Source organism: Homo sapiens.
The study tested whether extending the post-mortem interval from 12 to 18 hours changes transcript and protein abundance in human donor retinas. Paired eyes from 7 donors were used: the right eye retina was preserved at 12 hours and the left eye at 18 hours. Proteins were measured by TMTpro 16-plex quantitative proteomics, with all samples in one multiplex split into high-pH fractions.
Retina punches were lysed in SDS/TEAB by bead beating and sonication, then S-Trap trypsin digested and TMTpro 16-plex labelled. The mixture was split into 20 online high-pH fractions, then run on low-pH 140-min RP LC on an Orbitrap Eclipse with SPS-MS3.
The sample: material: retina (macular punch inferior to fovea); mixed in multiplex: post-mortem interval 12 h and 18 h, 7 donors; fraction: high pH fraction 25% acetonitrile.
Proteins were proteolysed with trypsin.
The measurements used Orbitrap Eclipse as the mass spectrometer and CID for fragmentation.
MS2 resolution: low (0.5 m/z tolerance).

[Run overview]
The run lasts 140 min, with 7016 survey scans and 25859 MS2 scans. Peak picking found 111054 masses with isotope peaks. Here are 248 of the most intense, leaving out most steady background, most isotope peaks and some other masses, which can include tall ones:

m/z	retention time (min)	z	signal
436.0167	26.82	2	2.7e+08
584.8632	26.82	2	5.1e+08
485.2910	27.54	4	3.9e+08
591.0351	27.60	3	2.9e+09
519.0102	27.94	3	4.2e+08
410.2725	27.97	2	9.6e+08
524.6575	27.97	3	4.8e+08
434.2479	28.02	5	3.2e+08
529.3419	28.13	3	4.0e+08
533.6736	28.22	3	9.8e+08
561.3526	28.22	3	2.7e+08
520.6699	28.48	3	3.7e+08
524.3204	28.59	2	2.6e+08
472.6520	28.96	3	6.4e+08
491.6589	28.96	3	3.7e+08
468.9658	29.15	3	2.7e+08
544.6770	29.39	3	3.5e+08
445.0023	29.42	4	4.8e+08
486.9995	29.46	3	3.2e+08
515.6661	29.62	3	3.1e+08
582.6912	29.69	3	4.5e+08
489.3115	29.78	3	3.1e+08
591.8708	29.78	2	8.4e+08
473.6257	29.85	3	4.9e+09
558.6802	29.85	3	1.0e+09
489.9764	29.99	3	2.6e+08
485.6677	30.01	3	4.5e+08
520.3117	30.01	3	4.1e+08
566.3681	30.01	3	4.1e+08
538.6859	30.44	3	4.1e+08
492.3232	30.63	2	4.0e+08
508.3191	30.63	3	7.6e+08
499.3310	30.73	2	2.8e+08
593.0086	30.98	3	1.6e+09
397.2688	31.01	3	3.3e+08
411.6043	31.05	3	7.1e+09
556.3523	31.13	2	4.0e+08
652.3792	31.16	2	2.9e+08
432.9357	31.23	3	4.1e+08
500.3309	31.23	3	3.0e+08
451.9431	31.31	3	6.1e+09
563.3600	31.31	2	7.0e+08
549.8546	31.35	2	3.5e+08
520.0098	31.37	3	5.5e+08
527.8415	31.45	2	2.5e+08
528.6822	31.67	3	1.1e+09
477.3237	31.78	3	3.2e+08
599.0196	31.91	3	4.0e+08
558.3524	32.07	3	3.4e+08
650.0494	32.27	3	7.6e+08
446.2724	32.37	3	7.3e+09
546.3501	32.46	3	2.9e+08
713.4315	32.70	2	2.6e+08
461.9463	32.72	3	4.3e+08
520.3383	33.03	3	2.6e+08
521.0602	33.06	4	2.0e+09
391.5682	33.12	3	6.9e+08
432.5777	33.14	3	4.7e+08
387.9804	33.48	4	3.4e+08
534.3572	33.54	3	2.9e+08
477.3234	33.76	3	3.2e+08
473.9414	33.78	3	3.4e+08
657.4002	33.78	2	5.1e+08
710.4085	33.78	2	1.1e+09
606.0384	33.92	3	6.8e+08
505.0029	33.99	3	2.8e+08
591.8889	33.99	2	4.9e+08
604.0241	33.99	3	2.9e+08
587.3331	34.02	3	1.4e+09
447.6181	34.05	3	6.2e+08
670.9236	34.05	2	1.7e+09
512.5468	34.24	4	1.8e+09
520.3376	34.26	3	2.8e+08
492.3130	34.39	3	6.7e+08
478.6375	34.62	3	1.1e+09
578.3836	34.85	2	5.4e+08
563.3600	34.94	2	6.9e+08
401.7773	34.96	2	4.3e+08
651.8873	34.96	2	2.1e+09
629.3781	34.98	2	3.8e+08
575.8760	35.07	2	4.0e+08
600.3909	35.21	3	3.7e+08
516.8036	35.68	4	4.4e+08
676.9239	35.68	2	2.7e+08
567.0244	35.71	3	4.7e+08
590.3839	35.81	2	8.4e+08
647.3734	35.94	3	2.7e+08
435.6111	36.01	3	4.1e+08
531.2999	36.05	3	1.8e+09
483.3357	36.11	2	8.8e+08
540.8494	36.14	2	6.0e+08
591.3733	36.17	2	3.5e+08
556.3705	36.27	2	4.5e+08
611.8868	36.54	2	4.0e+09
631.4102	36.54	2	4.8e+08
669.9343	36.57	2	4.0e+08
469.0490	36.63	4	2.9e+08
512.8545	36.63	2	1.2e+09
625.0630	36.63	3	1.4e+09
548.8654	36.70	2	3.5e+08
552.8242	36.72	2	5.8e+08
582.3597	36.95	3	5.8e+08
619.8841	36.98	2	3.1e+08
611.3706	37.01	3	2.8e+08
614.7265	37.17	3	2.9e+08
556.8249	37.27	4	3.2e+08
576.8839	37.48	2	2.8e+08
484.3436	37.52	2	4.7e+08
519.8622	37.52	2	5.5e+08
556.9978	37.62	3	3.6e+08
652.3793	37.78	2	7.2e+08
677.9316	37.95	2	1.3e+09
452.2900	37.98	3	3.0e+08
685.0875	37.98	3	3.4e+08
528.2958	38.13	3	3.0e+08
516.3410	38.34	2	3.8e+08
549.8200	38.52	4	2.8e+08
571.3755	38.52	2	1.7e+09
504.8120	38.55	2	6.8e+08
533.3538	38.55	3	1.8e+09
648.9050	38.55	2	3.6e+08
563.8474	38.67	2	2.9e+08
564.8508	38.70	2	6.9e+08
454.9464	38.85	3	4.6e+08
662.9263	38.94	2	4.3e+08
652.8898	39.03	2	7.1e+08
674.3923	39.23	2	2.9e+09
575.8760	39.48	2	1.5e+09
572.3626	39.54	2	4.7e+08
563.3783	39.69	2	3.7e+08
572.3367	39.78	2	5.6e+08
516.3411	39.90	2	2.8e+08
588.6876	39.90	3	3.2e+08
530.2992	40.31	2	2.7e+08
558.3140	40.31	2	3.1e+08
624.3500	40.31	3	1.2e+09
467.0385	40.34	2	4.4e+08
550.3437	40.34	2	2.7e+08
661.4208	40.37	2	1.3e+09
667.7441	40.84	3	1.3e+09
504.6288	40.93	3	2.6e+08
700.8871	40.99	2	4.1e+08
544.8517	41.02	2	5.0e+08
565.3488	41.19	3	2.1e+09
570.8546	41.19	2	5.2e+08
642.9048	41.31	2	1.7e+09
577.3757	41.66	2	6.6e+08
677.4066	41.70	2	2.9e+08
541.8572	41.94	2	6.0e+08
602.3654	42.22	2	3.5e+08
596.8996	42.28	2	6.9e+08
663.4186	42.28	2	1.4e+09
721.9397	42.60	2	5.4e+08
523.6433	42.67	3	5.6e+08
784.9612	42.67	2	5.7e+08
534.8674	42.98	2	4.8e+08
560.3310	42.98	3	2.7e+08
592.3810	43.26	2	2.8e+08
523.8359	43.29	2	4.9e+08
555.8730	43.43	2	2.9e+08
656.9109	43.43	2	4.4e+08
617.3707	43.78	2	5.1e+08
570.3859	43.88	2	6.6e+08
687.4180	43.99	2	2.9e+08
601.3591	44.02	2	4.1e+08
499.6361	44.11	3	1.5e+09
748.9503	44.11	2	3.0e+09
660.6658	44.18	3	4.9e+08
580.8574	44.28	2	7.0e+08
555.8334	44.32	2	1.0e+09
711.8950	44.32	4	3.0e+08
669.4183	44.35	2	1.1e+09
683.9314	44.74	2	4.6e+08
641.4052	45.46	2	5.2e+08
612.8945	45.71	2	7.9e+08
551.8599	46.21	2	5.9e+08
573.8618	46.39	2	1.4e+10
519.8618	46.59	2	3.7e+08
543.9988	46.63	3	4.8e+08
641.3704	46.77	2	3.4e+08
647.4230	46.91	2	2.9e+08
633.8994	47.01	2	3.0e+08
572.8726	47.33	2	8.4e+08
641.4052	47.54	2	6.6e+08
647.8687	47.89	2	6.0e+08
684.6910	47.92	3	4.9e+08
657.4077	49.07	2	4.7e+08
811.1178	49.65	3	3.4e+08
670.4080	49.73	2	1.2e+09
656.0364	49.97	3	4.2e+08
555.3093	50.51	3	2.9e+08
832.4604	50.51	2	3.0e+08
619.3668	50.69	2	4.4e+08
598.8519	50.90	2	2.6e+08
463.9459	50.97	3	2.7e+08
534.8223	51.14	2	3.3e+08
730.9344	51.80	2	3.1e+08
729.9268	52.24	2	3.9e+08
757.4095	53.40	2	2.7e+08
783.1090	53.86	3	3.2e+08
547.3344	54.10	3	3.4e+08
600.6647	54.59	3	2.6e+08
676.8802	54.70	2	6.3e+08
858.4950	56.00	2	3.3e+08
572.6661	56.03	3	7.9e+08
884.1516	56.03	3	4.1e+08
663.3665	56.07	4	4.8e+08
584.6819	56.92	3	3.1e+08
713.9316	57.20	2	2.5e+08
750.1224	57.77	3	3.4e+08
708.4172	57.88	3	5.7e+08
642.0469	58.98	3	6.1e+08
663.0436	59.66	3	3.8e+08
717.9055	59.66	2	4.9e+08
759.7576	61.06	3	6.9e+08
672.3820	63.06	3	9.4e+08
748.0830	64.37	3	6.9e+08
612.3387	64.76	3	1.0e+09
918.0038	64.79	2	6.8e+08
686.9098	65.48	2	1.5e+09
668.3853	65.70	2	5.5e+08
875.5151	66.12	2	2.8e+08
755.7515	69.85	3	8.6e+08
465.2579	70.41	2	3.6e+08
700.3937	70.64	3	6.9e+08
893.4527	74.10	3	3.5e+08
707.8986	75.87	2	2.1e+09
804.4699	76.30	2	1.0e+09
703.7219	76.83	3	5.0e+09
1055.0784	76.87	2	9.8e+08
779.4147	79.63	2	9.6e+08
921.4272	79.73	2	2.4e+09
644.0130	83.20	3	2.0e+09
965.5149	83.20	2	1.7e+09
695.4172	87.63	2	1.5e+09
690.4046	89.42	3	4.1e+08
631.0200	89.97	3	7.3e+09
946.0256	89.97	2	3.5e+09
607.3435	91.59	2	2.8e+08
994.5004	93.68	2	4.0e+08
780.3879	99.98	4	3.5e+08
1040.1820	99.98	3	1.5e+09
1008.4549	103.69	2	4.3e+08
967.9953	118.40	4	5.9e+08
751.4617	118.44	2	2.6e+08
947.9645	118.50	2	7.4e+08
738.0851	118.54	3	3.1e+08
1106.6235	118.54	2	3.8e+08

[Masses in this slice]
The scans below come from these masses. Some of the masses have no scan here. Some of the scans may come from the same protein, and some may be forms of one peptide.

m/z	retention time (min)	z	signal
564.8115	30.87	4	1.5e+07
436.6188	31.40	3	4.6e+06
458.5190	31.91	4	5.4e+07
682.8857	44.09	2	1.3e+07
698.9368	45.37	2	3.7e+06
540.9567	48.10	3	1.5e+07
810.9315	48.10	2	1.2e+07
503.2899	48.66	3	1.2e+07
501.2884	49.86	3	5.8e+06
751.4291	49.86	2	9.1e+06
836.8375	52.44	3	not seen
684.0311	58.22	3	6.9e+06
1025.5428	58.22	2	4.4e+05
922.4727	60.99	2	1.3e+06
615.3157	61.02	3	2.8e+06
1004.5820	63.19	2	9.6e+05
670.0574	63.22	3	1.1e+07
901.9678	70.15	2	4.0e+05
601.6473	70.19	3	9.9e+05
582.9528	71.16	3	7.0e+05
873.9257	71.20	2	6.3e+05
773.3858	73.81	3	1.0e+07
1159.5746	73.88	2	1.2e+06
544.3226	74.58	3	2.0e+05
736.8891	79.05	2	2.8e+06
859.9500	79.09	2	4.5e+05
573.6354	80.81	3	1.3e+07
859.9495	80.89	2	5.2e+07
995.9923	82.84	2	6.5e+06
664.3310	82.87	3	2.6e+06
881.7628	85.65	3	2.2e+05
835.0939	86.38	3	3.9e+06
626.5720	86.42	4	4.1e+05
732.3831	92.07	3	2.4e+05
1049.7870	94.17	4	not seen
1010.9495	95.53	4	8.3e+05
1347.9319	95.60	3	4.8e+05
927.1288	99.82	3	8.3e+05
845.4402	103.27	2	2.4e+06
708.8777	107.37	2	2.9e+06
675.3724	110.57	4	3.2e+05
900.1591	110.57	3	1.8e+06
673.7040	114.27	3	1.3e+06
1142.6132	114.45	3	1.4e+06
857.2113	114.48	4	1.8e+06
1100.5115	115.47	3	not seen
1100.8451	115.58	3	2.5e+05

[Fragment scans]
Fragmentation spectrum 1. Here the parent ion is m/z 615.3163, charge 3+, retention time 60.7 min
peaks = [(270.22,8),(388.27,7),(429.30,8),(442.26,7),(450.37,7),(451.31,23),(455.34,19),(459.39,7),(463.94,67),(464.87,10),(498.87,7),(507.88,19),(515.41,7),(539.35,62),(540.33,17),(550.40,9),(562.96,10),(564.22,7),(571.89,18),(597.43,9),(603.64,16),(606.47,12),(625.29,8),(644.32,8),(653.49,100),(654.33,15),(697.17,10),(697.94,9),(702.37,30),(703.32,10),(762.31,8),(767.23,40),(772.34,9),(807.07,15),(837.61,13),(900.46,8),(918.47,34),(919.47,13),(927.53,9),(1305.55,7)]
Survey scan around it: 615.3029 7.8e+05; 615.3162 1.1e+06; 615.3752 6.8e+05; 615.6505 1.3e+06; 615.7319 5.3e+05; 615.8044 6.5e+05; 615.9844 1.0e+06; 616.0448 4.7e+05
Annotated peaks: y4 442.26, y5 539.35, y5^2+ 270.22, y6 702.37, y8^2+ 459.39, b2 564.22, b5 927.53, b6^2+ 507.88, b7^2+ 571.89, b8 1305.55, b8^2+ 653.49, b11^2+ 807.07, y8-NH3 900.46, y8-H2O^2+ 450.37, b4-H2O 762.31, b6-H2O^2+ 498.87, b7-H2O^2+ 562.96, b8-H2O^2+ 644.32, y5 13C 540.33, y6 13C 703.32
Call: (+304.21)-C(+57.02)VESFSQYPPLGR
Assignment confidence: 99%
Source protein: Elongation factor 1-alpha 2 (EEF1A2, Q05639)

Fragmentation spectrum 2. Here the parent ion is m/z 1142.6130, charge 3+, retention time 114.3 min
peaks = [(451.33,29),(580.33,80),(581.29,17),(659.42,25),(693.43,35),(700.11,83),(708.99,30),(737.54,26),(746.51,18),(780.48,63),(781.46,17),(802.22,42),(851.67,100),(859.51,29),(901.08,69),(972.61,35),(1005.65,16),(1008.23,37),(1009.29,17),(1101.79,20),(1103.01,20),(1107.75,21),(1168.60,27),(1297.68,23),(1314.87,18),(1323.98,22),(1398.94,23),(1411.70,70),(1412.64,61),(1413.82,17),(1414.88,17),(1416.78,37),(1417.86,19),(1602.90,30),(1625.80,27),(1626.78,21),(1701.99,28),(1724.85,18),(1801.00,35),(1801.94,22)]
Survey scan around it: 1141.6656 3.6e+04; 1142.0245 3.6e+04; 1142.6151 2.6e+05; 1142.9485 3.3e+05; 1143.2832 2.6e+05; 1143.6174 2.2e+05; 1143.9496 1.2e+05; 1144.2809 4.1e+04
Annotated peaks: y1 451.33, y2 580.33, y3 693.43, y4 780.48, y7 1168.60, y8 1297.68, y9 1411.70, y11 1625.80, y12 1724.85, y15^2+ 1005.65, b5 746.51, b6 859.51, b7 972.61, b8 1101.79, b10^2+ 659.42, b11 1416.78, b11^2+ 708.99, b12^2+ 737.54, b13 1602.90, b13^2+ 802.22, b14 1701.99, b14^2+ 851.67, b15 1801.00, b15^2+ 901.08, b17^2+ 1008.23, b22^2+ 1323.98, b22-H2O^2+ 1314.87, y2 13C 581.29, y4 13C 781.46, y9 13C 1412.64, b11 13C 1417.86, y11 13C 1626.78, b15 13C 1801.94
Call: (+304.21)-VISAALLEDTVGEVVDVNEC(+57.02)DLSIEK(+304.21)
Assignment confidence: 99%
Source protein: Calmodulin-regulated spectrin-associated protein 1 (CAMSAP1, Q5T5Y3)

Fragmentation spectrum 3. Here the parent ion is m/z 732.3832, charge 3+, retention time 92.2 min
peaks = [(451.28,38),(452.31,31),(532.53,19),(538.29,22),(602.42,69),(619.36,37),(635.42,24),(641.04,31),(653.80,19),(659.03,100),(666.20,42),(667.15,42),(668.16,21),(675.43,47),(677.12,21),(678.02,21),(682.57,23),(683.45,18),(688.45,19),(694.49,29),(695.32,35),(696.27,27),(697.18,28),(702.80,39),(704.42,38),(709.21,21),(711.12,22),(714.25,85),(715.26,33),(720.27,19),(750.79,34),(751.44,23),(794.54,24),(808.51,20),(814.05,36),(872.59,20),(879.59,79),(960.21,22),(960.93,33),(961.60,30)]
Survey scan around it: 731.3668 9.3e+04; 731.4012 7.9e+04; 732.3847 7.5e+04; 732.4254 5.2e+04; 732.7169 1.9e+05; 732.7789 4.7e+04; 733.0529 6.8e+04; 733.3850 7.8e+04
Annotated peaks: y7 695.32, y8 808.51, b9^2+ 694.49, b10^2+ 750.79, b11^2+ 794.54, b13^2+ 879.59, b14^2+ 960.93, b12-H2O^2+ 814.05
Call: (+304.21)-ELEQVC(+57.02)NPIISGLYQGA
Assignment confidence: 60%
Source protein: Heat shock 70 kDa protein 1A (HSPA1A, P0DMV8), if the peptide is right

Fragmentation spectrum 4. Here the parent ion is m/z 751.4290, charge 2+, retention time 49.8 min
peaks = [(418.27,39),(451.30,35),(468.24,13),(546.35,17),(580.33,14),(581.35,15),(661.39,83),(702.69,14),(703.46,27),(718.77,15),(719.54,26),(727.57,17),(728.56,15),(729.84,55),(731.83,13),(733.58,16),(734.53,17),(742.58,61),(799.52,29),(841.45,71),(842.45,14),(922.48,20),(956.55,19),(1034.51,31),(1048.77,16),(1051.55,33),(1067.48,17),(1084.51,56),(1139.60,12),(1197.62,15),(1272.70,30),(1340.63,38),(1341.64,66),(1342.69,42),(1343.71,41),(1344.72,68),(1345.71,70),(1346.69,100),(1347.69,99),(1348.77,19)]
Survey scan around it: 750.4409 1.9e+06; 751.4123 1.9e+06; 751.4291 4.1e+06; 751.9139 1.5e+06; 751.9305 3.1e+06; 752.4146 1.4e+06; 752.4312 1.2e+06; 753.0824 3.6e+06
Annotated peaks: y1 451.30, y2 580.33, y3 727.57, y4 841.45, y5 956.55, y6 1084.51, b1 418.27, b2 546.35, b3 661.39, b5 922.48, b6 1051.55, y6-NH3 1067.48, b6-NH3 1034.51, precursor-H2O^2+ 742.58, y4 13C 842.45
Call: (+304.21)-IQDNFEK(+304.21)
Assignment confidence: 99%
Source protein: Glycogen debranching enzyme (AGL, P35573)

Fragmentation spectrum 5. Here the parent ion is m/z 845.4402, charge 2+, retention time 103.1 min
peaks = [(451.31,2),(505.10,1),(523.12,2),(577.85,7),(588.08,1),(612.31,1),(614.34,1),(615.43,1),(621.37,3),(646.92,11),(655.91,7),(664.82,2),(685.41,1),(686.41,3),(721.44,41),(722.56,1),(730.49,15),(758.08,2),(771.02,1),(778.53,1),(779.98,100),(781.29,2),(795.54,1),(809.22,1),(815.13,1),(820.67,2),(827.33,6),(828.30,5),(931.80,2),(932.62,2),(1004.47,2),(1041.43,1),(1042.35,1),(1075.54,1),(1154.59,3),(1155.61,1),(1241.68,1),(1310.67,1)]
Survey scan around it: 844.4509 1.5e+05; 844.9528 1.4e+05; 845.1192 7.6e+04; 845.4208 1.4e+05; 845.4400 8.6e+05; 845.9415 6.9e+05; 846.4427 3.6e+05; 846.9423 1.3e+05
Annotated peaks: b3 686.41, b7 1154.59, b10^2+ 730.49, b7 13C 1155.61
Call: (+304.21)-AFYPEEISSMVL
Assignment confidence: 90%
Source protein: Heat shock 70 kDa protein 1A (HSPA1A, P0DMV8) (or a close relative)

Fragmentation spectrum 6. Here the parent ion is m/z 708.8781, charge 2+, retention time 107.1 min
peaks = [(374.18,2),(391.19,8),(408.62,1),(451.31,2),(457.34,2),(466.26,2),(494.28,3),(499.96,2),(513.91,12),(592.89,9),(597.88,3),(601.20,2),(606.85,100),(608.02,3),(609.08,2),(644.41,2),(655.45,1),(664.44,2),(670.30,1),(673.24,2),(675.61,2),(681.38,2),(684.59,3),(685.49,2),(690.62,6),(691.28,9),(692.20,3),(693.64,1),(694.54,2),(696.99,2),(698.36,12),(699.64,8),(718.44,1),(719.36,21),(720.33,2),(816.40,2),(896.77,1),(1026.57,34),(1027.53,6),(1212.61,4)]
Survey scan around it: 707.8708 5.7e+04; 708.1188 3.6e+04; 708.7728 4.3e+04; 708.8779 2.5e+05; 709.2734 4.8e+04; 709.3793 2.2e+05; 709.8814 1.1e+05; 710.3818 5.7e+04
Annotated peaks: y2 391.19, y4 601.20, y5 698.36, b4 719.36, b5 816.40, b7 1026.57, b8 1212.61, a4 691.28, precursor-H2O^2+ 699.64, b4 13C 720.33, b7 13C 1027.53
Call: (+304.21)-EGDLPPLWW
Assignment confidence: 99%
Source protein: NADH dehydrogenase [ubiquinone] 1 beta subcomplex subunit 9 (NDUFB9, Q9Y6M9)

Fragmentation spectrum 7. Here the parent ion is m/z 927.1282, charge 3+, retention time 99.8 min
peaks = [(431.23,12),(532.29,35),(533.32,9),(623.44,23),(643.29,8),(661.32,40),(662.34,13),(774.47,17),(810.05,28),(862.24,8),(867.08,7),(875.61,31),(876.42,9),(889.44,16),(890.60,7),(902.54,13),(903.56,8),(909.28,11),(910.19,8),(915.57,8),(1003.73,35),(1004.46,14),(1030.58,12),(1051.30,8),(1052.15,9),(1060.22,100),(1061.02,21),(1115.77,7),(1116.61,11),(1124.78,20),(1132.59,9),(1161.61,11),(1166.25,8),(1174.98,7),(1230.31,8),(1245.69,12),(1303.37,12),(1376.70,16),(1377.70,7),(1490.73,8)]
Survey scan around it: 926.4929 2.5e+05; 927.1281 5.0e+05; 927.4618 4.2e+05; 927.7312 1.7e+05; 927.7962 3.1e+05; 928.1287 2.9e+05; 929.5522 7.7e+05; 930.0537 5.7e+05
Annotated peaks: y3 431.23, y4 532.29, y5 661.32, y6 774.47, y7 902.54, y8 1030.58, y9 1161.61, b5 889.44, b6 1004.46, b7 1132.59, b8 1245.69, b8^2+ 623.44, b9 1376.70, b10 1490.73, b11^2+ 810.05, b12^2+ 875.61, b14^2+ 1003.73, b15^2+ 1060.22, b16^2+ 1124.78, b17^2+ 1174.98, b19^2+ 1303.37, y5-H2O 643.29, b15-H2O^2+ 1051.30, b17-H2O^2+ 1166.25, b18-H2O^2+ 1230.31, y5 13C 662.34, b5 13C 890.60, y7 13C 903.56, b9 13C 1377.70
Call: (+304.21)-IN(+0.98)NEIDQLMNQMQQIETQQR
Assignment confidence: 90%
Lower-ranked matches: (+304.21)-INN(+0.98)EIDQLMNQMQQIETQQR (prob. 5%)
Too few site-determining ions to place the modification firmly.
Source protein: Structural maintenance of chromosomes protein 3 (SMC3, Q9UQE7)

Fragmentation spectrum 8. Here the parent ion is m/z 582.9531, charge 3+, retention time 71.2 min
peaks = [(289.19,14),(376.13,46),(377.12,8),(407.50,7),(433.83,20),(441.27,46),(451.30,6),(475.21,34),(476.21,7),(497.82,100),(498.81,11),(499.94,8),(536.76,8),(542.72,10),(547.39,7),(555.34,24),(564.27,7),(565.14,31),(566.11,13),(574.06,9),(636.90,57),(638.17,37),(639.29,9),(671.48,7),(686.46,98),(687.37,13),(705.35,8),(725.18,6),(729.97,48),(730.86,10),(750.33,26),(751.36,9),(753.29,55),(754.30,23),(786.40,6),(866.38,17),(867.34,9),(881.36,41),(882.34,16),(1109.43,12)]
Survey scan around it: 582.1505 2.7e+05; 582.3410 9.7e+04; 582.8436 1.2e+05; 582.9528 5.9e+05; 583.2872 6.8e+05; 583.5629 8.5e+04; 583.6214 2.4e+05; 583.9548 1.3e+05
Annotated peaks: y2 289.19, y3 376.13, y4 475.21, y5 638.17, y6 753.29, y7 866.38, y7^2+ 433.83, b3 564.27, b4 750.33, b5 881.36, b5^2+ 441.27, b6^2+ 497.82, b7 1109.43, b7^2+ 555.34, b8^2+ 636.90, b9^2+ 686.46, b10^2+ 729.97, y4 13C 476.21, y5 13C 639.29, b4 13C 751.36, y6 13C 754.30, y7 13C 867.34, b5 13C 882.34
Call: (+304.21)-SGDWMIDYVSNR
Assignment confidence: 99%
Source protein: Glycogen debranching enzyme (AGL, P35573)

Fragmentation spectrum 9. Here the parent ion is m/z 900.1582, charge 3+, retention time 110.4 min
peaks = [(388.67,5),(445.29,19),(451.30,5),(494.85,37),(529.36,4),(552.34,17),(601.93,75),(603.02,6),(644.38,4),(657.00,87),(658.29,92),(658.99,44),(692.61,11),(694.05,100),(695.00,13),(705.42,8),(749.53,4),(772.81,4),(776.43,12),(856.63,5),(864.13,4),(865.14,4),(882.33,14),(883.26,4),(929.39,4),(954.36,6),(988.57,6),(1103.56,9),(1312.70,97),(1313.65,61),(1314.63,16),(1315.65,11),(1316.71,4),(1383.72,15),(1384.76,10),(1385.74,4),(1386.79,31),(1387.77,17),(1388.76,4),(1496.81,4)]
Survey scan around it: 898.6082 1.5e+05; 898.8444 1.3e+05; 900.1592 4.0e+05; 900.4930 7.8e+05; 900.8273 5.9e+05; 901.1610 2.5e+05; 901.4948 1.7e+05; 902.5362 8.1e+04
Annotated peaks: y5 529.36, y6 644.38, y8 856.63, y12 1312.70, y12^2+ 657.00, y13 1383.72, y13^2+ 692.61, y14 1496.81, b4 705.42, b5 776.43, b5^2+ 388.67, b6^2+ 445.29, b7 988.57, b7^2+ 494.85, b8 1103.56, b8^2+ 552.34, b9^2+ 601.93, b10^2+ 658.29, b11 1386.79, b11^2+ 694.05, y12 13C 1313.65, y13 13C 1384.76, b11 13C 1387.77
Call: (+304.21)-DDAVALVDVIAPPDFVLDSPIGR
Assignment confidence: 90%
Source protein: Peroxisomal acyl-coenzyme A oxidase 3 (ACOX3, O15254)

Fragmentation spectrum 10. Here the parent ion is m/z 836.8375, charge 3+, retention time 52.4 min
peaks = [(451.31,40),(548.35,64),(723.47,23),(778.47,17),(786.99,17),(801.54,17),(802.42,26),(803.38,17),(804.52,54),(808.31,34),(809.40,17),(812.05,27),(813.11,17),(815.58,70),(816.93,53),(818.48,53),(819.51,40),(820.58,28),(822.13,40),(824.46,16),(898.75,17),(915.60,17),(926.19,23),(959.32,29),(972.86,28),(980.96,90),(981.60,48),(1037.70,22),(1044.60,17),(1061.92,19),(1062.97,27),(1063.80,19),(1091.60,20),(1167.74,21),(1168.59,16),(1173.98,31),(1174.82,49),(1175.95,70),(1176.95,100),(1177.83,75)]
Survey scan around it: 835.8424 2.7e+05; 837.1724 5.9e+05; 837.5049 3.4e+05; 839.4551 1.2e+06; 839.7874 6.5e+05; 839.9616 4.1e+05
Annotated peaks: y1 451.31, y2 548.35, y4 1037.70, b4 802.42, b5 915.60, b6 1044.60, b12^2+ 980.96, b4 13C 803.38
Call: (+304.21)-QQQILEEQGLGK(+304.21)PK(+304.21)
Assignment confidence: 99%
Source protein: Calmodulin-regulated spectrin-associated protein 1 (CAMSAP1, Q5T5Y3)

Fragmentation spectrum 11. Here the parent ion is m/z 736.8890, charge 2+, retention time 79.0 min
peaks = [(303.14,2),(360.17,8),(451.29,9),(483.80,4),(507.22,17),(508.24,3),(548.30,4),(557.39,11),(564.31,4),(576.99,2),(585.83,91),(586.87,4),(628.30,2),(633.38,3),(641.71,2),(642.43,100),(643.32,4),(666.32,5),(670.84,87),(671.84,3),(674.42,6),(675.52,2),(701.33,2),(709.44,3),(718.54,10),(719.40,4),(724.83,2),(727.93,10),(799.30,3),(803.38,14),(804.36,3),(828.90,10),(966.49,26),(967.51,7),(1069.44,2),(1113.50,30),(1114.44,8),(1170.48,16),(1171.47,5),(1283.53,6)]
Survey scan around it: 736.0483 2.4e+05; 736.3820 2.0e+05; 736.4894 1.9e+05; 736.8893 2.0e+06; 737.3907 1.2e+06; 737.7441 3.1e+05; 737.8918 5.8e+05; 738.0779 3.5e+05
Annotated peaks: y3 303.14, y4 360.17, y5 507.22, y7 799.30, y10 1069.44, b4 674.42, b5 803.38, b6 966.49, b7 1113.50, b8 1170.48, b9 1283.53, b3-H2O 557.39, precursor-H2O^2+ 727.93, y5 13C 508.24, b4 13C 675.52, b5 13C 804.36, b6 13C 967.51, b7 13C 1114.44, b8 13C 1171.47
Call: (+304.21)-VGNVEYFGLGN
Assignment confidence: 99%
Source protein: Sodium/potassium-transporting ATPase subunit beta-1 (ATP1B1, P05026)

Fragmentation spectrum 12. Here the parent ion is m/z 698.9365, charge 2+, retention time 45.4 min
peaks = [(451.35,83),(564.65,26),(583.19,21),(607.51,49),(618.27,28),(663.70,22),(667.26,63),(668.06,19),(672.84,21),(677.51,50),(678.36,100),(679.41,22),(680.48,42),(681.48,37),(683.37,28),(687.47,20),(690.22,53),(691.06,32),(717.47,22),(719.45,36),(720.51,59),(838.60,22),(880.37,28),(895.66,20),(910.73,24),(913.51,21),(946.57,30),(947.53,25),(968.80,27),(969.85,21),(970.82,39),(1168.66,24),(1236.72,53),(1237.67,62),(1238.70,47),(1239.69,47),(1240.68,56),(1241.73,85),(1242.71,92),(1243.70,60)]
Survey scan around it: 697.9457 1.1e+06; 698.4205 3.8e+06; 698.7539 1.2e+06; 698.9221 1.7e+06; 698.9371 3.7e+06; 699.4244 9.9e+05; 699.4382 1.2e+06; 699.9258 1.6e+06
Annotated peaks: y1 451.35, y4 680.48, b3 618.27, b4 717.47, b7 946.57, precursor-H2O^2+ 690.22
Call: (+304.21)-EALVSAAK(+304.21)
Assignment confidence: 50%
Lower-ranked matches: (+304.21)-LSIVGDGK(+304.21) (prob. 35%)
More than one sequence is compatible with the scan.
Source protein: Coiled-coil domain-containing protein 91 (CCDC91, Q7Z6B0), if the peptide is right

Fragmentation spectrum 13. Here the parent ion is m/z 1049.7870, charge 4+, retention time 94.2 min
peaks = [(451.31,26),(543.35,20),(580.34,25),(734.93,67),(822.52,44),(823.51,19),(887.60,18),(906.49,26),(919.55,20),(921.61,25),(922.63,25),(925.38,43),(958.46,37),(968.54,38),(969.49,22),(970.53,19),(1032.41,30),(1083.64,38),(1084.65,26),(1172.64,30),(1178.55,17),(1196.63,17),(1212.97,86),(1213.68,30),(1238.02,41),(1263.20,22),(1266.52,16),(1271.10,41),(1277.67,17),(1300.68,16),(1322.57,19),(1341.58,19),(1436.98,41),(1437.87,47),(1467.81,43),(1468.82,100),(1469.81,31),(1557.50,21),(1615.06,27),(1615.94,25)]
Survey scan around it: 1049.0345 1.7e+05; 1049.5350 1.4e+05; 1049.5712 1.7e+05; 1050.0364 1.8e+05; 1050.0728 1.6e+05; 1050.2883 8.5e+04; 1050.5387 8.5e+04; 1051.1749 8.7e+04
Annotated peaks: y5 543.35, y9 968.54, y10 1083.64, y11 1196.63, y27^2+ 1437.87, b9 1322.57, b20^2+ 1238.02, b21^2+ 1266.52, b24^2+ 1436.98, b26^2+ 1557.50, b27^2+ 1615.06, y11-H2O 1178.55, a5 906.49, y9 13C 969.49, y10 13C 1084.65
Call: (+304.21)-DLQLC(+57.02)SETASGVDVGGQHEWGELVQLDPQTVGVIVR
Assignment confidence: 60%
Source protein: Transcription elongation factor SPT5 (SUPT5H, O00267), if the peptide is right

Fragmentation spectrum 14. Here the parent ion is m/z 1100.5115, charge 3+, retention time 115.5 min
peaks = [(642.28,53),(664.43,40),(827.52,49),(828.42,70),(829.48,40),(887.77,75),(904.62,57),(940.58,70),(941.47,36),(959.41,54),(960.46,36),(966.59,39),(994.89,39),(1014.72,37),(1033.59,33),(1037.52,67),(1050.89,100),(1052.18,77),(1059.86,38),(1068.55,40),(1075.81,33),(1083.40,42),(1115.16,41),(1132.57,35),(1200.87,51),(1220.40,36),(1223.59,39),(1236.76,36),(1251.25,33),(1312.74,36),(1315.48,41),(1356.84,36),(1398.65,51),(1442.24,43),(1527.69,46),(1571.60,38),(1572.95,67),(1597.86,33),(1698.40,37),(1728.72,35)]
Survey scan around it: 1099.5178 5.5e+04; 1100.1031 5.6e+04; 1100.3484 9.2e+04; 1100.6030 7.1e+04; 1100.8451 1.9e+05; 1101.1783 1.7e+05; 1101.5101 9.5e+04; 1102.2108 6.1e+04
Annotated peaks: y5 642.28, y6 828.42, y7 959.41, y14^2+ 887.77, y16^2+ 994.89, y17^2+ 1052.18, b3 664.43, b4 827.52, b5 940.58, b6 1068.55, b8 1312.74, b11 1597.86, b15^2+ 1050.89, b18^2+ 1236.76, y6 13C 829.48, b5 13C 941.47, y7 13C 960.46
Call: (+304.21)-IMDYIQEDVDAMQNELQMWHSENR
Assignment confidence: 99%
Source protein: TRAF3-interacting protein 1 (TRAF3IP1, Q8TDR0)

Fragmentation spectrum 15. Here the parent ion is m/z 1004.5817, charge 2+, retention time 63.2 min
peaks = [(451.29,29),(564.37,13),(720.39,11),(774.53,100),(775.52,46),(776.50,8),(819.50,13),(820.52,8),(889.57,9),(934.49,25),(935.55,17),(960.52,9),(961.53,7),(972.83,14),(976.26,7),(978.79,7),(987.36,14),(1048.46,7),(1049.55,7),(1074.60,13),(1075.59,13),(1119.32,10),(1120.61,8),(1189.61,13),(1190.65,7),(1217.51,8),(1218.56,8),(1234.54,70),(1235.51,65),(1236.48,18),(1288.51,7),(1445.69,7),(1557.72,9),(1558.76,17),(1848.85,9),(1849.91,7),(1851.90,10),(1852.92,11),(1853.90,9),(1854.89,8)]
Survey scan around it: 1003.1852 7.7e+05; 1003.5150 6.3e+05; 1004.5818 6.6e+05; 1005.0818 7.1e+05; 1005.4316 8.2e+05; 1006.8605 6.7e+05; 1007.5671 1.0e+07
Annotated peaks: y1 451.29, y2 564.37, y4 774.53, y5 889.57, y6 960.52, y7 1074.60, y8 1189.61, b5 720.39, b6 819.50, b7 934.49, b8 1048.46, b10 1234.54, b13 1557.72, b10-NH3 1217.51, y4 13C 775.52, b6 13C 820.52, b7 13C 935.55, y6 13C 961.53, y8 13C 1190.65, b10-NH3 13C 1218.56, b10 13C 1235.51
Call: (+304.21)-SGSLAVDNADPILK(+304.21)
Assignment confidence: 99%
Source protein: Glycogen debranching enzyme (AGL, P35573)

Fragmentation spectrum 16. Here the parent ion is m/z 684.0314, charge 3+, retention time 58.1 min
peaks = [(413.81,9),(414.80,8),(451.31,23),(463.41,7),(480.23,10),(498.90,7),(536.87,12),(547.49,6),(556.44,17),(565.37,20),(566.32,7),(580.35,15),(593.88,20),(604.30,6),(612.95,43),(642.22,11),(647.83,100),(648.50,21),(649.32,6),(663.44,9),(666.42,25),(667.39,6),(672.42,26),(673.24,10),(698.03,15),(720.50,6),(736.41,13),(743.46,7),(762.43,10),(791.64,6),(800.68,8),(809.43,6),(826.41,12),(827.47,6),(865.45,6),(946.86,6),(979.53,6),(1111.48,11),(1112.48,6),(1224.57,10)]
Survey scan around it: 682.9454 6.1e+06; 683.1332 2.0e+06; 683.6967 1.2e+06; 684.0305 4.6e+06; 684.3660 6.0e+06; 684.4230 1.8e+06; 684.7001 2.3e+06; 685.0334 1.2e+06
Annotated peaks: y1 451.31, y2 565.37, y3 666.42, y4 826.41, y4^2+ 413.81, b5 762.43, b6^2+ 463.41, b7^2+ 498.90, b8 1111.48, b8^2+ 556.44, b9 1224.57, b9^2+ 612.95, b11^2+ 743.46, b12^2+ 800.68, y4-NH3 809.43, y2 13C 566.32, y3 13C 667.39, y4 13C 827.47, b8 13C 1112.48
Call: (+304.21)-GIEGTYADLC(+57.02)TNK(+304.21)
Assignment confidence: 99%
Source protein: Long-chain-fatty-acid--CoA ligase 6 (ACSL6, Q9UKU0)

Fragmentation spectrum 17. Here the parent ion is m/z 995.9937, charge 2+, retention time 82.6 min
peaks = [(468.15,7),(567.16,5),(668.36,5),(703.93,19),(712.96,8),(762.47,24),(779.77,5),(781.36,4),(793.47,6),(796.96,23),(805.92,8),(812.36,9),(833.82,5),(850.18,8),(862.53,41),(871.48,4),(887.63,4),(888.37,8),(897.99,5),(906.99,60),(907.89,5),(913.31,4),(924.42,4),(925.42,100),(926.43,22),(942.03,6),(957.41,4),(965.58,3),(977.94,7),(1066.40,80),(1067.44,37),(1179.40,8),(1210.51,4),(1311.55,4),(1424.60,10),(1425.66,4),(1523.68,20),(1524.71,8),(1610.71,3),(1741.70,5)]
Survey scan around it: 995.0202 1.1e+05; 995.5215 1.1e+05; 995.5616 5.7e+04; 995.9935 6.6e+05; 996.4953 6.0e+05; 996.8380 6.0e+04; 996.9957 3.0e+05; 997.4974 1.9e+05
Annotated peaks: y4 468.15, y5 567.16, y7 781.36, y10 1066.40, y11 1179.40, b5 812.36, b6 925.42, b9 1210.51, b10 1311.55, b11 1424.60, b12 1523.68, b13 1610.71, b14 1741.70, b6 13C 926.43, y10 13C 1067.44, b11 13C 1425.66, b12 13C 1524.71
Call: (+304.21)-SAYDALPSTTIVSMAC(+57.02)
Assignment confidence: 99%
Source protein: Glycogen debranching enzyme (AGL, P35573)

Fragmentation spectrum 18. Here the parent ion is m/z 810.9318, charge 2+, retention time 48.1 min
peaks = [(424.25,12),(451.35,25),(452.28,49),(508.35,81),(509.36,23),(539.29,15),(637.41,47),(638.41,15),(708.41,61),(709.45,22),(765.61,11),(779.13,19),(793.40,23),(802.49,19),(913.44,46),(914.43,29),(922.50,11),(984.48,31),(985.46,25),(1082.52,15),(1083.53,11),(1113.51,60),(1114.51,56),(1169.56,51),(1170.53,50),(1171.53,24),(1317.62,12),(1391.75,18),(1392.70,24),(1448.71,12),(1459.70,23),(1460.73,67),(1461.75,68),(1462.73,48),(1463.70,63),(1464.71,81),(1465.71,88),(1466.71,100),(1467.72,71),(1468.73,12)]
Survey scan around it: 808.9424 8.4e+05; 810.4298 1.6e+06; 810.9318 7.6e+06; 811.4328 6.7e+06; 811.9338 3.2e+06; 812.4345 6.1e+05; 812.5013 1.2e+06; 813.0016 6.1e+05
Annotated peaks: y1 451.35, y2 508.35, y3 637.41, y4 708.41, y6 922.50, y7 1082.52, y8 1169.56, b1 452.28, b2 539.29, b5 913.44, b6 984.48, b7 1113.51, a1 424.25, y2 13C 509.36, y3 13C 638.41, y4 13C 709.45, b5 13C 914.43, y7 13C 1083.53
Call: (+304.21)-FSC(+57.02)DVAEGK(+304.21)
Assignment confidence: 99%
Source protein: Glycogen debranching enzyme (AGL, P35573)

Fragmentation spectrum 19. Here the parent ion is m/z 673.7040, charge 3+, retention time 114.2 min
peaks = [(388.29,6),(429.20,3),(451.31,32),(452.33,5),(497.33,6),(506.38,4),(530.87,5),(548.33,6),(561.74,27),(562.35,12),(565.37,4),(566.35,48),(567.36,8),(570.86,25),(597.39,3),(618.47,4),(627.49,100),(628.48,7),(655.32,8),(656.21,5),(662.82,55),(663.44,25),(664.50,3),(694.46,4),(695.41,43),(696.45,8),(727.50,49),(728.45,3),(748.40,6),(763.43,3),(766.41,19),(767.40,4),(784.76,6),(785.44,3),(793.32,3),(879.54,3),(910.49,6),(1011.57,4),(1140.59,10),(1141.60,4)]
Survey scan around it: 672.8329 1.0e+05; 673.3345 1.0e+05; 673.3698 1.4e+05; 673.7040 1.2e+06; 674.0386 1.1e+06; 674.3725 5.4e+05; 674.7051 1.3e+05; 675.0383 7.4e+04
Annotated peaks: y1 451.31, y3 695.41, y5 879.54, y11^2+ 793.32, b7 1140.59, b7^2+ 570.86, b9^2+ 662.82, b7-H2O^2+ 561.74, b8-H2O^2+ 597.39, y1 13C 452.33, y3 13C 696.45
Call: (+304.21)-ESEEVFDALMLK(+304.21)
Assignment confidence: 85%
Lower-ranked matches: (+304.21)-ESEEVFDLAMLK(+304.21) (prob. 10%)
The order of two neighbouring residues is in doubt.
Source protein: Grainyhead-like protein 1 homolog (GRHL1, Q9NZI5)

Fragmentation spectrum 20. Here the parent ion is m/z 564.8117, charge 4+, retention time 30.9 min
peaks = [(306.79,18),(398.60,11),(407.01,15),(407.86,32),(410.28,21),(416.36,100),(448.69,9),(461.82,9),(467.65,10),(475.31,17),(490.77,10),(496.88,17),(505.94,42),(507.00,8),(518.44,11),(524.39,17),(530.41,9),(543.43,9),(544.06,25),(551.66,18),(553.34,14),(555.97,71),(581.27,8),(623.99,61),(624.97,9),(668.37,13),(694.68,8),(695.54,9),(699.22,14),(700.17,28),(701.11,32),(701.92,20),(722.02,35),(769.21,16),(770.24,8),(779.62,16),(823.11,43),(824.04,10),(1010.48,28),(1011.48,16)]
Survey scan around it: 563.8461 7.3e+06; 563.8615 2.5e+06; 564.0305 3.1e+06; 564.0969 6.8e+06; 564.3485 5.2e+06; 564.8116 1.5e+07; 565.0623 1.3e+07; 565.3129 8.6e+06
Annotated peaks: y5 581.27, y6 668.37, y10 1010.48, y10^2+ 505.94, y11^2+ 722.02, y12^2+ 779.62, y13^2+ 823.11, b2 475.31, b3^2+ 306.79, b5^2+ 407.86, b6^2+ 623.99, b8^2+ 701.11, y10-H2O^2+ or b9^3+ 496.88, y10 13C 1011.48
Call: (+304.21)-VAHSDK(+304.21)PGSTSTASFR
Assignment confidence: 99%
Source protein: Vesicle-associated membrane protein-associated protein A (VAPA, Q9P0L0)

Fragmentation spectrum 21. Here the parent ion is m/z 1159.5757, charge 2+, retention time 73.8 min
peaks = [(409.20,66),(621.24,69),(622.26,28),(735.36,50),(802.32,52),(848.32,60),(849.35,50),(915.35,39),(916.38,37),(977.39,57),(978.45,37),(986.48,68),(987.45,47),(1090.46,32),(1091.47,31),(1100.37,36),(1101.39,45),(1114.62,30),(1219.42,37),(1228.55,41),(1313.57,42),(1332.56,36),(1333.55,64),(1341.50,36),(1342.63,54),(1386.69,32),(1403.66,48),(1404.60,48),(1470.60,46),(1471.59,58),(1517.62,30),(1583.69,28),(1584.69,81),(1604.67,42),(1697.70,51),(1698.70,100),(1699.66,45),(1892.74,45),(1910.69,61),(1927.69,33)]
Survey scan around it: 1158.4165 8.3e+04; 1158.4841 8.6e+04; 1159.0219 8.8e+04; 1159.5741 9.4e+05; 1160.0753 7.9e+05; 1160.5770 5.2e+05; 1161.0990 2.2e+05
Annotated peaks: y3 409.20, y5 621.24, y6 735.36, y7 848.32, y8 977.39, y9 1090.46, y11 1332.56, y12 1403.66, b4 802.32, b5 915.35, b6 986.48, b7 1100.37, b8 1228.55, b9 1341.50, b10 1470.60, b11 1583.69, b12 1697.70, y5 13C 622.26, y8 13C 978.45, b6 13C 987.45, y12 13C 1404.60
Call: (+304.21)-SC(+57.02)YSLANQLELNPDFSR
Assignment confidence: 99%
Source protein: Glycogen debranching enzyme (AGL, P35573)

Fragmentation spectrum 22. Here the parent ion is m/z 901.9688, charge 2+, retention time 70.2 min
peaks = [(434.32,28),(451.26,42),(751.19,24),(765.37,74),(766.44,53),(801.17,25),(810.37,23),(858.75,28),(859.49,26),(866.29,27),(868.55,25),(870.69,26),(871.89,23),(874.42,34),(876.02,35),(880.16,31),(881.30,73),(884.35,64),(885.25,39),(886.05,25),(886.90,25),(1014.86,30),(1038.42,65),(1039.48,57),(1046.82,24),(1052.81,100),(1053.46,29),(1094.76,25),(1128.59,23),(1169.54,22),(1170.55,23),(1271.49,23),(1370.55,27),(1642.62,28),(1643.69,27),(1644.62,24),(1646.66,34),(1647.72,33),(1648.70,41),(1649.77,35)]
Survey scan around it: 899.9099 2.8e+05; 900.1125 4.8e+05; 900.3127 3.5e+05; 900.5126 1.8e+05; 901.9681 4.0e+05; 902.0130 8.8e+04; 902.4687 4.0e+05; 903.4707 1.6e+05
Annotated peaks: y6 765.37, y7 880.16, y10 1169.54, b1 434.32, b7 1038.42
Call: (+304.21)-EVTSMADSLYNIR
Assignment confidence: 90%
Source protein: Calmodulin-regulated spectrin-associated protein 1 (CAMSAP1, Q5T5Y3)

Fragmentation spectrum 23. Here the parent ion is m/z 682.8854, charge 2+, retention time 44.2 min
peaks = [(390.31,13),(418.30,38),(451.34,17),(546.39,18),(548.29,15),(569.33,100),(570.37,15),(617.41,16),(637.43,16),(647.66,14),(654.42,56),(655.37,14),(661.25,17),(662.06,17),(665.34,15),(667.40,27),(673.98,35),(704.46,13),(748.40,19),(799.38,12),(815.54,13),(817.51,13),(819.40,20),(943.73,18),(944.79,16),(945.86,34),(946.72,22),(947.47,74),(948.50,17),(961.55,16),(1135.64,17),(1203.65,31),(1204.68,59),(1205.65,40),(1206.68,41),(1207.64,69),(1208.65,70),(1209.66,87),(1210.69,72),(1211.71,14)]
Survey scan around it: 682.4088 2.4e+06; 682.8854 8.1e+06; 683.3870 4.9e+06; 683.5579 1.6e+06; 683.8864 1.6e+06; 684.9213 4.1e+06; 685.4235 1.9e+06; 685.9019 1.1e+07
Annotated peaks: y5 548.29, y6 661.25, y7 748.40, y8 819.40, y9 947.47, b1 418.30, b2 546.39, b3 617.41, b4 704.46, b5 817.51, a1 390.31, precursor-H2O^2+ 673.98, y9 13C 948.50
Call: (+304.21)-IQASLGGC(+57.02)VR
Assignment confidence: 99%
Source protein: Long-chain-fatty-acid--CoA ligase 6 (ACSL6, Q9UKU0)

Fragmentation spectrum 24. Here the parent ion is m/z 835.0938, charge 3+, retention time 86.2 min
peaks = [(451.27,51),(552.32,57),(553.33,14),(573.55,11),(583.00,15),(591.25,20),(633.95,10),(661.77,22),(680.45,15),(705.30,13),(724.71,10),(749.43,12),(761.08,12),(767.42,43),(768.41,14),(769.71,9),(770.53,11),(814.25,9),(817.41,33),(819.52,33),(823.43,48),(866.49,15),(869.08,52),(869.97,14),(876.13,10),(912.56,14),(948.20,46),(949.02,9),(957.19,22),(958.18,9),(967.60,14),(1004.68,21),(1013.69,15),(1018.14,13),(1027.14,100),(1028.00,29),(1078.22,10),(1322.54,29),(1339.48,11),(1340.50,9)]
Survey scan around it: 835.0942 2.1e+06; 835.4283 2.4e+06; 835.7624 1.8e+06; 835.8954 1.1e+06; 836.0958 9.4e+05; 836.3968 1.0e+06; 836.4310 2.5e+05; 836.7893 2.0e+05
Annotated peaks: y1 451.27, y2 552.32, y3 680.45, y4 767.42, y5 866.49, y8^2+ 583.00, y11^2+ 769.71, y15^2+ 957.19, y16^2+ 1013.69, b5 591.25, b12 1339.48, b15^2+ 819.52, b16^2+ 869.08, b17^2+ 912.56, b19^2+ 1027.14, y4-H2O 749.43, y11-H2O^2+ 761.08, y13-H2O^2+ 876.13, y16-H2O^2+ 1004.68, y17-H2O^2+ 1078.22, b12-NH3 1322.54, b18-H2O^2+ 967.60, b19-H2O^2+ 1018.14, y2 13C 553.33, y4 13C 768.41, b12 13C 1340.50
Call: NDTFLGSTEC(+57.02)TLGQIVSQTK(+304.21)
Assignment confidence: 90%
Source protein: Copine-6 (CPNE6, O95741)

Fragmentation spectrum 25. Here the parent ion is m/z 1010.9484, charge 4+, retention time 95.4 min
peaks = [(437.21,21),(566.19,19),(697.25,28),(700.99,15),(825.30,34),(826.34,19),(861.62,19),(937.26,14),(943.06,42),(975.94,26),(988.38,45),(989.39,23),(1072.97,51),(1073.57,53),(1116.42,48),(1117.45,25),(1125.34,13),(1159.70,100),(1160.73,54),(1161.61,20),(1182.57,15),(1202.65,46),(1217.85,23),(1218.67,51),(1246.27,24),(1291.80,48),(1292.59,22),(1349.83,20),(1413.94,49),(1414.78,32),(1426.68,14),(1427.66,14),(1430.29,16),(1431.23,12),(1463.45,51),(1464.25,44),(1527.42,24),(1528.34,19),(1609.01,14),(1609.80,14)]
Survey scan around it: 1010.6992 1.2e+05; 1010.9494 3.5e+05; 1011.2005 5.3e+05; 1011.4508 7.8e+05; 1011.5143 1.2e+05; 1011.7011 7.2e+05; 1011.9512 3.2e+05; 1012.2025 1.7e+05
Annotated peaks: y3 437.21, y4 566.19, y5 697.25, y6 825.30, y7 988.38, y8 1116.42, y13^2+ 861.62, y23^2+ 1430.29, b7 1182.57, b9 1426.68, b16^2+ 1125.34, b18^2+ 1217.85, b19^2+ 1291.80, b21^2+ 1413.94, b22^2+ 1463.45, b23^2+ 1527.42, b24^2+ 1609.01, y6 13C 826.34, y7 13C 989.39, y8 13C 1117.45, b9 13C 1427.66
Call: (+304.21)-LEITNC(+57.02)FPFPQHTEDDADFDEVQYQMEMMR
Assignment confidence: 90%
Source protein: Eukaryotic translation initiation factor 3 subunit H (EIF3H, O15372)

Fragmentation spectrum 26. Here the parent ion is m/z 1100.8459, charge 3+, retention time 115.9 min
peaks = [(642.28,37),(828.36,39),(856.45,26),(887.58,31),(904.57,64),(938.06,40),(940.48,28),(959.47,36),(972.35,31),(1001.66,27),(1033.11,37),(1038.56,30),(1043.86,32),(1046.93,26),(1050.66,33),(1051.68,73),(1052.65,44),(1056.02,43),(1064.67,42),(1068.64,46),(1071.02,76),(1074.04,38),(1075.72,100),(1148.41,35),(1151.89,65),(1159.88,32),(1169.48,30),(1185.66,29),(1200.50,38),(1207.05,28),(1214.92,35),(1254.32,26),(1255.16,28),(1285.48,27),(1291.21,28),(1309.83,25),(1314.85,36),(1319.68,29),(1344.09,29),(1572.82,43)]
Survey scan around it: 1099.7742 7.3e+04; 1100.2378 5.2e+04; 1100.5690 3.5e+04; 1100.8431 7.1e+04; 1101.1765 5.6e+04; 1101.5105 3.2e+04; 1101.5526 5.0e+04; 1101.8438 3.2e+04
Annotated peaks: y5 642.28, y6 828.36, y7 959.47, y9 1200.50, y14^2+ 887.58, b5 940.48, b6 1068.64, b15^2+ 1050.66, y21-H2O^2+ 1309.83
Call: (+304.21)-IMDYIQEDVDAMQNELQMWHSENR as its M+1 isotope
Assignment confidence: 90%
Source protein: TRAF3-interacting protein 1 (TRAF3IP1, Q8TDR0)

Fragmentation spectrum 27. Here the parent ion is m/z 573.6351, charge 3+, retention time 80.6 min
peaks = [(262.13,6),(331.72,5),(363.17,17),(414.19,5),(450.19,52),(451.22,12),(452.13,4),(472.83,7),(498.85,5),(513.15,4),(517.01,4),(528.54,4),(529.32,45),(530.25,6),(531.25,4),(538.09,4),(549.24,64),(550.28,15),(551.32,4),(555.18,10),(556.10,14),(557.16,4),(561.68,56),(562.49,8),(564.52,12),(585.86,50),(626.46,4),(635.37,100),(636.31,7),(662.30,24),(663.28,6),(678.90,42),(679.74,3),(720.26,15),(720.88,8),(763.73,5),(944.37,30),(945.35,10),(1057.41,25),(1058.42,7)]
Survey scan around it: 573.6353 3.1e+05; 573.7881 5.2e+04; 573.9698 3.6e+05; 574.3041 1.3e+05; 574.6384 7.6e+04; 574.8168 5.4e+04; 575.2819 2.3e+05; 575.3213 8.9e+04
Annotated peaks: y2 262.13, y3 363.17, y4 450.19, y5 549.24, y6 662.30, y6^2+ 331.72, b5 944.37, b6 1057.41, b6^2+ 529.32, b7^2+ 585.86, b8^2+ 635.37, b9^2+ 678.90, b8-H2O^2+ 626.46, b10-H2O^2+ 720.26, y4 13C 451.22, y5 13C 550.28, y6 13C 663.28, b5 13C 945.35, b6 13C 1058.42
Call: (+304.21)-FFDDDLLVSTSR
Assignment confidence: 99%
Source protein: Retinal rod rhodopsin-sensitive cGMP 3',5'-cyclic phosphodiesterase subunit delta (PDE6D, O43924)

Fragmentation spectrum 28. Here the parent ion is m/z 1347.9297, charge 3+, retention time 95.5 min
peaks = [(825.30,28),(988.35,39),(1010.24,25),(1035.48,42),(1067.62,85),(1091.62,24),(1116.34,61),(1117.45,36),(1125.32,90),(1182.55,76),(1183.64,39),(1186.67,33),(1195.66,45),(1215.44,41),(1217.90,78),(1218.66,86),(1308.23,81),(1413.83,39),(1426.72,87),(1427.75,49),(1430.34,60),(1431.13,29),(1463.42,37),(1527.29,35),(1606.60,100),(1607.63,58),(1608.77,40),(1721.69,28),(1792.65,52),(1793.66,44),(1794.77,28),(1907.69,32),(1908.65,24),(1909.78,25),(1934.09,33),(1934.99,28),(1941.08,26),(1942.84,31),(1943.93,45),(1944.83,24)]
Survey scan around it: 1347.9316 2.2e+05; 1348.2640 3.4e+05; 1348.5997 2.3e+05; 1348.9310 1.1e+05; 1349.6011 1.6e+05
Annotated peaks: y6 825.30, y7 988.35, y8 1116.34, y9 1215.44, y12 1606.60, y13 1721.69, y14 1792.65, y15 1907.69, y19^2+ 1195.66, y21^2+ 1308.23, y23^2+ 1430.34, b6 1035.48, b7 1182.55, b9 1426.72, b14^2+ 1010.24, b15^2+ 1067.62, b16^2+ 1125.32, b18^2+ 1217.90, b21^2+ 1413.83, b22^2+ 1463.42, b23^2+ 1527.29, b29^2+ 1934.09, y8 13C 1117.45, b7 13C 1183.64, b9 13C 1427.75, y12 13C 1607.63, y14 13C 1793.66, y15 13C 1908.65
Call: (+304.21)-LEITNC(+57.02)FPFPQHTEDDADFDEVQYQMEMMR as its M+1 isotope
Assignment confidence: 90%
Source protein: Eukaryotic translation initiation factor 3 subunit H (EIF3H, O15372)

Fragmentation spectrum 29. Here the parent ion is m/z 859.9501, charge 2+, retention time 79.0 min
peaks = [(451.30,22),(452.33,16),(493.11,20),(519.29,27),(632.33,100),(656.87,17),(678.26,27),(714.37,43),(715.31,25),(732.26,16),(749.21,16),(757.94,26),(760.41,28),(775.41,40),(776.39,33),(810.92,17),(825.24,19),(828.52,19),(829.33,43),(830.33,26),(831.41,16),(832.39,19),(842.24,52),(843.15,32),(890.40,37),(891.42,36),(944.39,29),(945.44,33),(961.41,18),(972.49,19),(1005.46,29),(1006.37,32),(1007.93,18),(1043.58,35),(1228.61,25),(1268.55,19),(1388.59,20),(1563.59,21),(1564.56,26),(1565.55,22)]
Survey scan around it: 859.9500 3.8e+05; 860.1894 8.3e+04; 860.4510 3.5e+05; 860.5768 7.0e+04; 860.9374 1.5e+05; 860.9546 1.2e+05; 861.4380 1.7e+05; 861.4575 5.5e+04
Annotated peaks: y7 775.41, y8 890.40, y9 1005.46, b3 714.37, b4 829.33, b5 944.39, b3 13C 715.31, b4 13C 830.33
Call: (+304.21)-FFDDDLLVSTSR
Assignment confidence: 90%
Source protein: Retinal rod rhodopsin-sensitive cGMP 3',5'-cyclic phosphodiesterase subunit delta (PDE6D, O43924)

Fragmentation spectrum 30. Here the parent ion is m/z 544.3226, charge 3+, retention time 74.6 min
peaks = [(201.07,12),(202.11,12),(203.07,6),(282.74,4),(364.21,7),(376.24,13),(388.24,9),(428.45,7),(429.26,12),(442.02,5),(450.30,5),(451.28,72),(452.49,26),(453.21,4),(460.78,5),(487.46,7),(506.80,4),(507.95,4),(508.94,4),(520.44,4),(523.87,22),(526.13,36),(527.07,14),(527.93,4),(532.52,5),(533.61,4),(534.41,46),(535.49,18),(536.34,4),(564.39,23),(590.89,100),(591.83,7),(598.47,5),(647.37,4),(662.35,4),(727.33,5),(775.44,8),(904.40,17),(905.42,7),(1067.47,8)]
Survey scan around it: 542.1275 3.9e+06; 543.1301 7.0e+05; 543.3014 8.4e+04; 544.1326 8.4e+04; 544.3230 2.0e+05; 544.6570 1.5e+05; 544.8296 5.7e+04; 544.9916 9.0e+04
Annotated peaks: y1 451.28, y2 564.39, y2^2+ 282.74, y3 727.33, y3^2+ 364.21, y4^2+ 429.26, b3 662.35, b4 775.44, b4^2+ 388.24, b5 904.40, b6 1067.47, b6^2+ 534.41, b7^2+ 590.89, b5 13C 905.42
Call: (+304.21)-DELIEYIK(+304.21)
Assignment confidence: 98%
Source protein: Coiled-coil domain-containing protein 91 (CCDC91, Q7Z6B0)

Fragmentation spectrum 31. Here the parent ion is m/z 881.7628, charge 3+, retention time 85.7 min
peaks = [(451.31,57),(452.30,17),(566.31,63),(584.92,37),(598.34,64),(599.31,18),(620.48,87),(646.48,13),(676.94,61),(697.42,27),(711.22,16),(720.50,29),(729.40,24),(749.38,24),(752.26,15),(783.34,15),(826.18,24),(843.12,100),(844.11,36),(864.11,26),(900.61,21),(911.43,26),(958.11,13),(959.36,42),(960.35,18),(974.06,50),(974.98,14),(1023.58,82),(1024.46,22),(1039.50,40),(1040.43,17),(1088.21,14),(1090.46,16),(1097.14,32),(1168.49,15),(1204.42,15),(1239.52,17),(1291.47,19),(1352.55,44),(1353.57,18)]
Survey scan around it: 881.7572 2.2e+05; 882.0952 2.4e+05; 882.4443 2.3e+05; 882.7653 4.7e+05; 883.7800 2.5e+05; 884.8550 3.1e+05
Annotated peaks: y1 451.31, y2 566.31, y3 729.40, y5 959.36, y6 1090.46, y7 1204.42, y8 1291.47, y8^2+ 646.48, y14^2+ 974.06, b3 697.42, b5 911.43, b7 1168.49, b7^2+ 584.92, b8 1239.52, b8^2+ 620.48, b9 1352.55, b9^2+ 676.94, b10^2+ 720.50, b12^2+ 843.12, b13^2+ 900.61, b14^2+ 958.11, b16^2+ 1097.14, b16-H2O^2+ 1088.21, b6 or b15^2+ 1039.50, y1 13C 452.30, y5 13C 960.35, b9 13C 1353.57
Call: (+304.21)-DYNTLQEALSNMDDYDK(+304.21)
Assignment confidence: 99%
Source protein: Integrator complex subunit 14 (INTS14, Q96SY0)

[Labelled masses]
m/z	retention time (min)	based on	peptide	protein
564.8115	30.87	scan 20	(+304.21)-VAHSDK(+304.21)PGSTSTASFR	VAPA
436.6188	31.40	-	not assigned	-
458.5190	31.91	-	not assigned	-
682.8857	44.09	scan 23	(+304.21)-IQASLGGC(+57.02)VR	ACSL6
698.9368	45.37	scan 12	(+304.21)-EALVSAAK(+304.21) (uncertain)	CCDC91, if the peptide is right
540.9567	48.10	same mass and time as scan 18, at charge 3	(+304.21)-FSC(+57.02)DVAEGK(+304.21)	AGL
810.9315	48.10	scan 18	(+304.21)-FSC(+57.02)DVAEGK(+304.21)	AGL
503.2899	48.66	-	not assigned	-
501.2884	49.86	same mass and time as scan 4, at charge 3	(+304.21)-IQDNFEK(+304.21)	AGL
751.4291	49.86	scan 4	(+304.21)-IQDNFEK(+304.21)	AGL
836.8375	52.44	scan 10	(+304.21)-QQQILEEQGLGK(+304.21)PK(+304.21)	CAMSAP1
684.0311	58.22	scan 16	(+304.21)-GIEGTYADLC(+57.02)TNK(+304.21)	ACSL6
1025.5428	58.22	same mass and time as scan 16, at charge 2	(+304.21)-GIEGTYADLC(+57.02)TNK(+304.21)	ACSL6
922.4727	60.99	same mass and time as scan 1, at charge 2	(+304.21)-C(+57.02)VESFSQYPPLGR	EEF1A2
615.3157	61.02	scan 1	(+304.21)-C(+57.02)VESFSQYPPLGR	EEF1A2
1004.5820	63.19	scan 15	(+304.21)-SGSLAVDNADPILK(+304.21)	AGL
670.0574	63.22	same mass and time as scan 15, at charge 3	(+304.21)-SGSLAVDNADPILK(+304.21)	AGL
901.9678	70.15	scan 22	(+304.21)-EVTSMADSLYNIR	CAMSAP1
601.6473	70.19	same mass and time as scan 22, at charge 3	(+304.21)-EVTSMADSLYNIR	CAMSAP1
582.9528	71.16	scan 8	(+304.21)-SGDWMIDYVSNR	AGL
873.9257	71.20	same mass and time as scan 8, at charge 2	(+304.21)-SGDWMIDYVSNR	AGL
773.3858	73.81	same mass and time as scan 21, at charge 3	(+304.21)-SC(+57.02)YSLANQLELNPDFSR	AGL
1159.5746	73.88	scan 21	(+304.21)-SC(+57.02)YSLANQLELNPDFSR	AGL
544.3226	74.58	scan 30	(+304.21)-DELIEYIK(+304.21)	CCDC91
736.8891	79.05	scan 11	(+304.21)-VGNVEYFGLGN	ATP1B1
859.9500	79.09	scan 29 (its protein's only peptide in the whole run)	(+304.21)-FFDDDLLVSTSR	PDE6D (rests on one peptide)
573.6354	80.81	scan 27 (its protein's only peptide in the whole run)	(+304.21)-FFDDDLLVSTSR	PDE6D (rests on one peptide)
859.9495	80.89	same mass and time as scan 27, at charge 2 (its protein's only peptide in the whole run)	(+304.21)-FFDDDLLVSTSR	PDE6D (rests on one peptide)
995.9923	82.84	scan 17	(+304.21)-SAYDALPSTTIVSMAC(+57.02)	AGL
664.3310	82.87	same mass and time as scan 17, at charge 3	(+304.21)-SAYDALPSTTIVSMAC(+57.02)	AGL
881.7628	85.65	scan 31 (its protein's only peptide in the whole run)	(+304.21)-DYNTLQEALSNMDDYDK(+304.21)	INTS14 (rests on one peptide)
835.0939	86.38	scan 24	NDTFLGSTEC(+57.02)TLGQIVSQTK(+304.21)	CPNE6
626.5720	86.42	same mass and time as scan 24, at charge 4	NDTFLGSTEC(+57.02)TLGQIVSQTK(+304.21)	CPNE6
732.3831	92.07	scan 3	(+304.21)-ELEQVC(+57.02)NPIISGLYQGA (uncertain)	HSPA1A, if the peptide is right
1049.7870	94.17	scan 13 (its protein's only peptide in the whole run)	(+304.21)-DLQLC(+57.02)SETASGVDVGGQHEWGELVQLDPQTVGVIVR (uncertain)	SUPT5H, if the peptide is right (rests on one peptide)
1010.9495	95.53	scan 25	(+304.21)-LEITNC(+57.02)FPFPQHTEDDADFDEVQYQMEMMR	EIF3H
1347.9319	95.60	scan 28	(+304.21)-LEITNC(+57.02)FPFPQHTEDDADFDEVQYQMEMMR as its M+1 isotope	EIF3H
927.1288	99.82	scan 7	(+304.21)-IN(+0.98)NEIDQLMNQMQQIETQQR (site uncertain)	SMC3
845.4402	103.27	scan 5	(+304.21)-AFYPEEISSMVL	HSPA1A (or a close relative)
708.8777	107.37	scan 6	(+304.21)-EGDLPPLWW	NDUFB9
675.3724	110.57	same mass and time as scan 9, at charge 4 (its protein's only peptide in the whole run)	(+304.21)-DDAVALVDVIAPPDFVLDSPIGR	ACOX3 (rests on one peptide)
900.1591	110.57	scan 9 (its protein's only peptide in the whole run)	(+304.21)-DDAVALVDVIAPPDFVLDSPIGR	ACOX3 (rests on one peptide)
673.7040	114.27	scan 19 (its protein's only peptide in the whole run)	(+304.21)-ESEEVFDALMLK(+304.21)	GRHL1 (rests on one peptide)
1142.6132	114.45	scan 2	(+304.21)-VISAALLEDTVGEVVDVNEC(+57.02)DLSIEK(+304.21)	CAMSAP1
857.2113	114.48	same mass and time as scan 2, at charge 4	(+304.21)-VISAALLEDTVGEVVDVNEC(+57.02)DLSIEK(+304.21)	CAMSAP1
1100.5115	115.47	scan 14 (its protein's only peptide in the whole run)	(+304.21)-IMDYIQEDVDAMQNELQMWHSENR	TRAF3IP1 (rests on one peptide)
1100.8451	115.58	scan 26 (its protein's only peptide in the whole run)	(+304.21)-IMDYIQEDVDAMQNELQMWHSENR as its M+1 isotope	TRAF3IP1 (rests on one peptide)

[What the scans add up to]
- Scans 2, 10 and 22: 3 peptides of Calmodulin-regulated spectrin-associated protein 1 (CAMSAP1, Q5T5Y3). These scans cover residues 275-287, 1001-1026 and 1349-1362 of its 1602 residues.
- Scans 4, 8, 15, 17, 18 and 21: 6 peptides of Glycogen debranching enzyme (AGL, P35573). These scans cover residues 171-187, 257-265, 636-651, 876-889, 962-973 and 1331-1337 of its 1532 residues.
- Scans 16 and 23: 2 peptides of Long-chain-fatty-acid--CoA ligase 6 (ACSL6, Q9UKU0). These scans cover residues 420-429 and 616-628 of its 697 residues.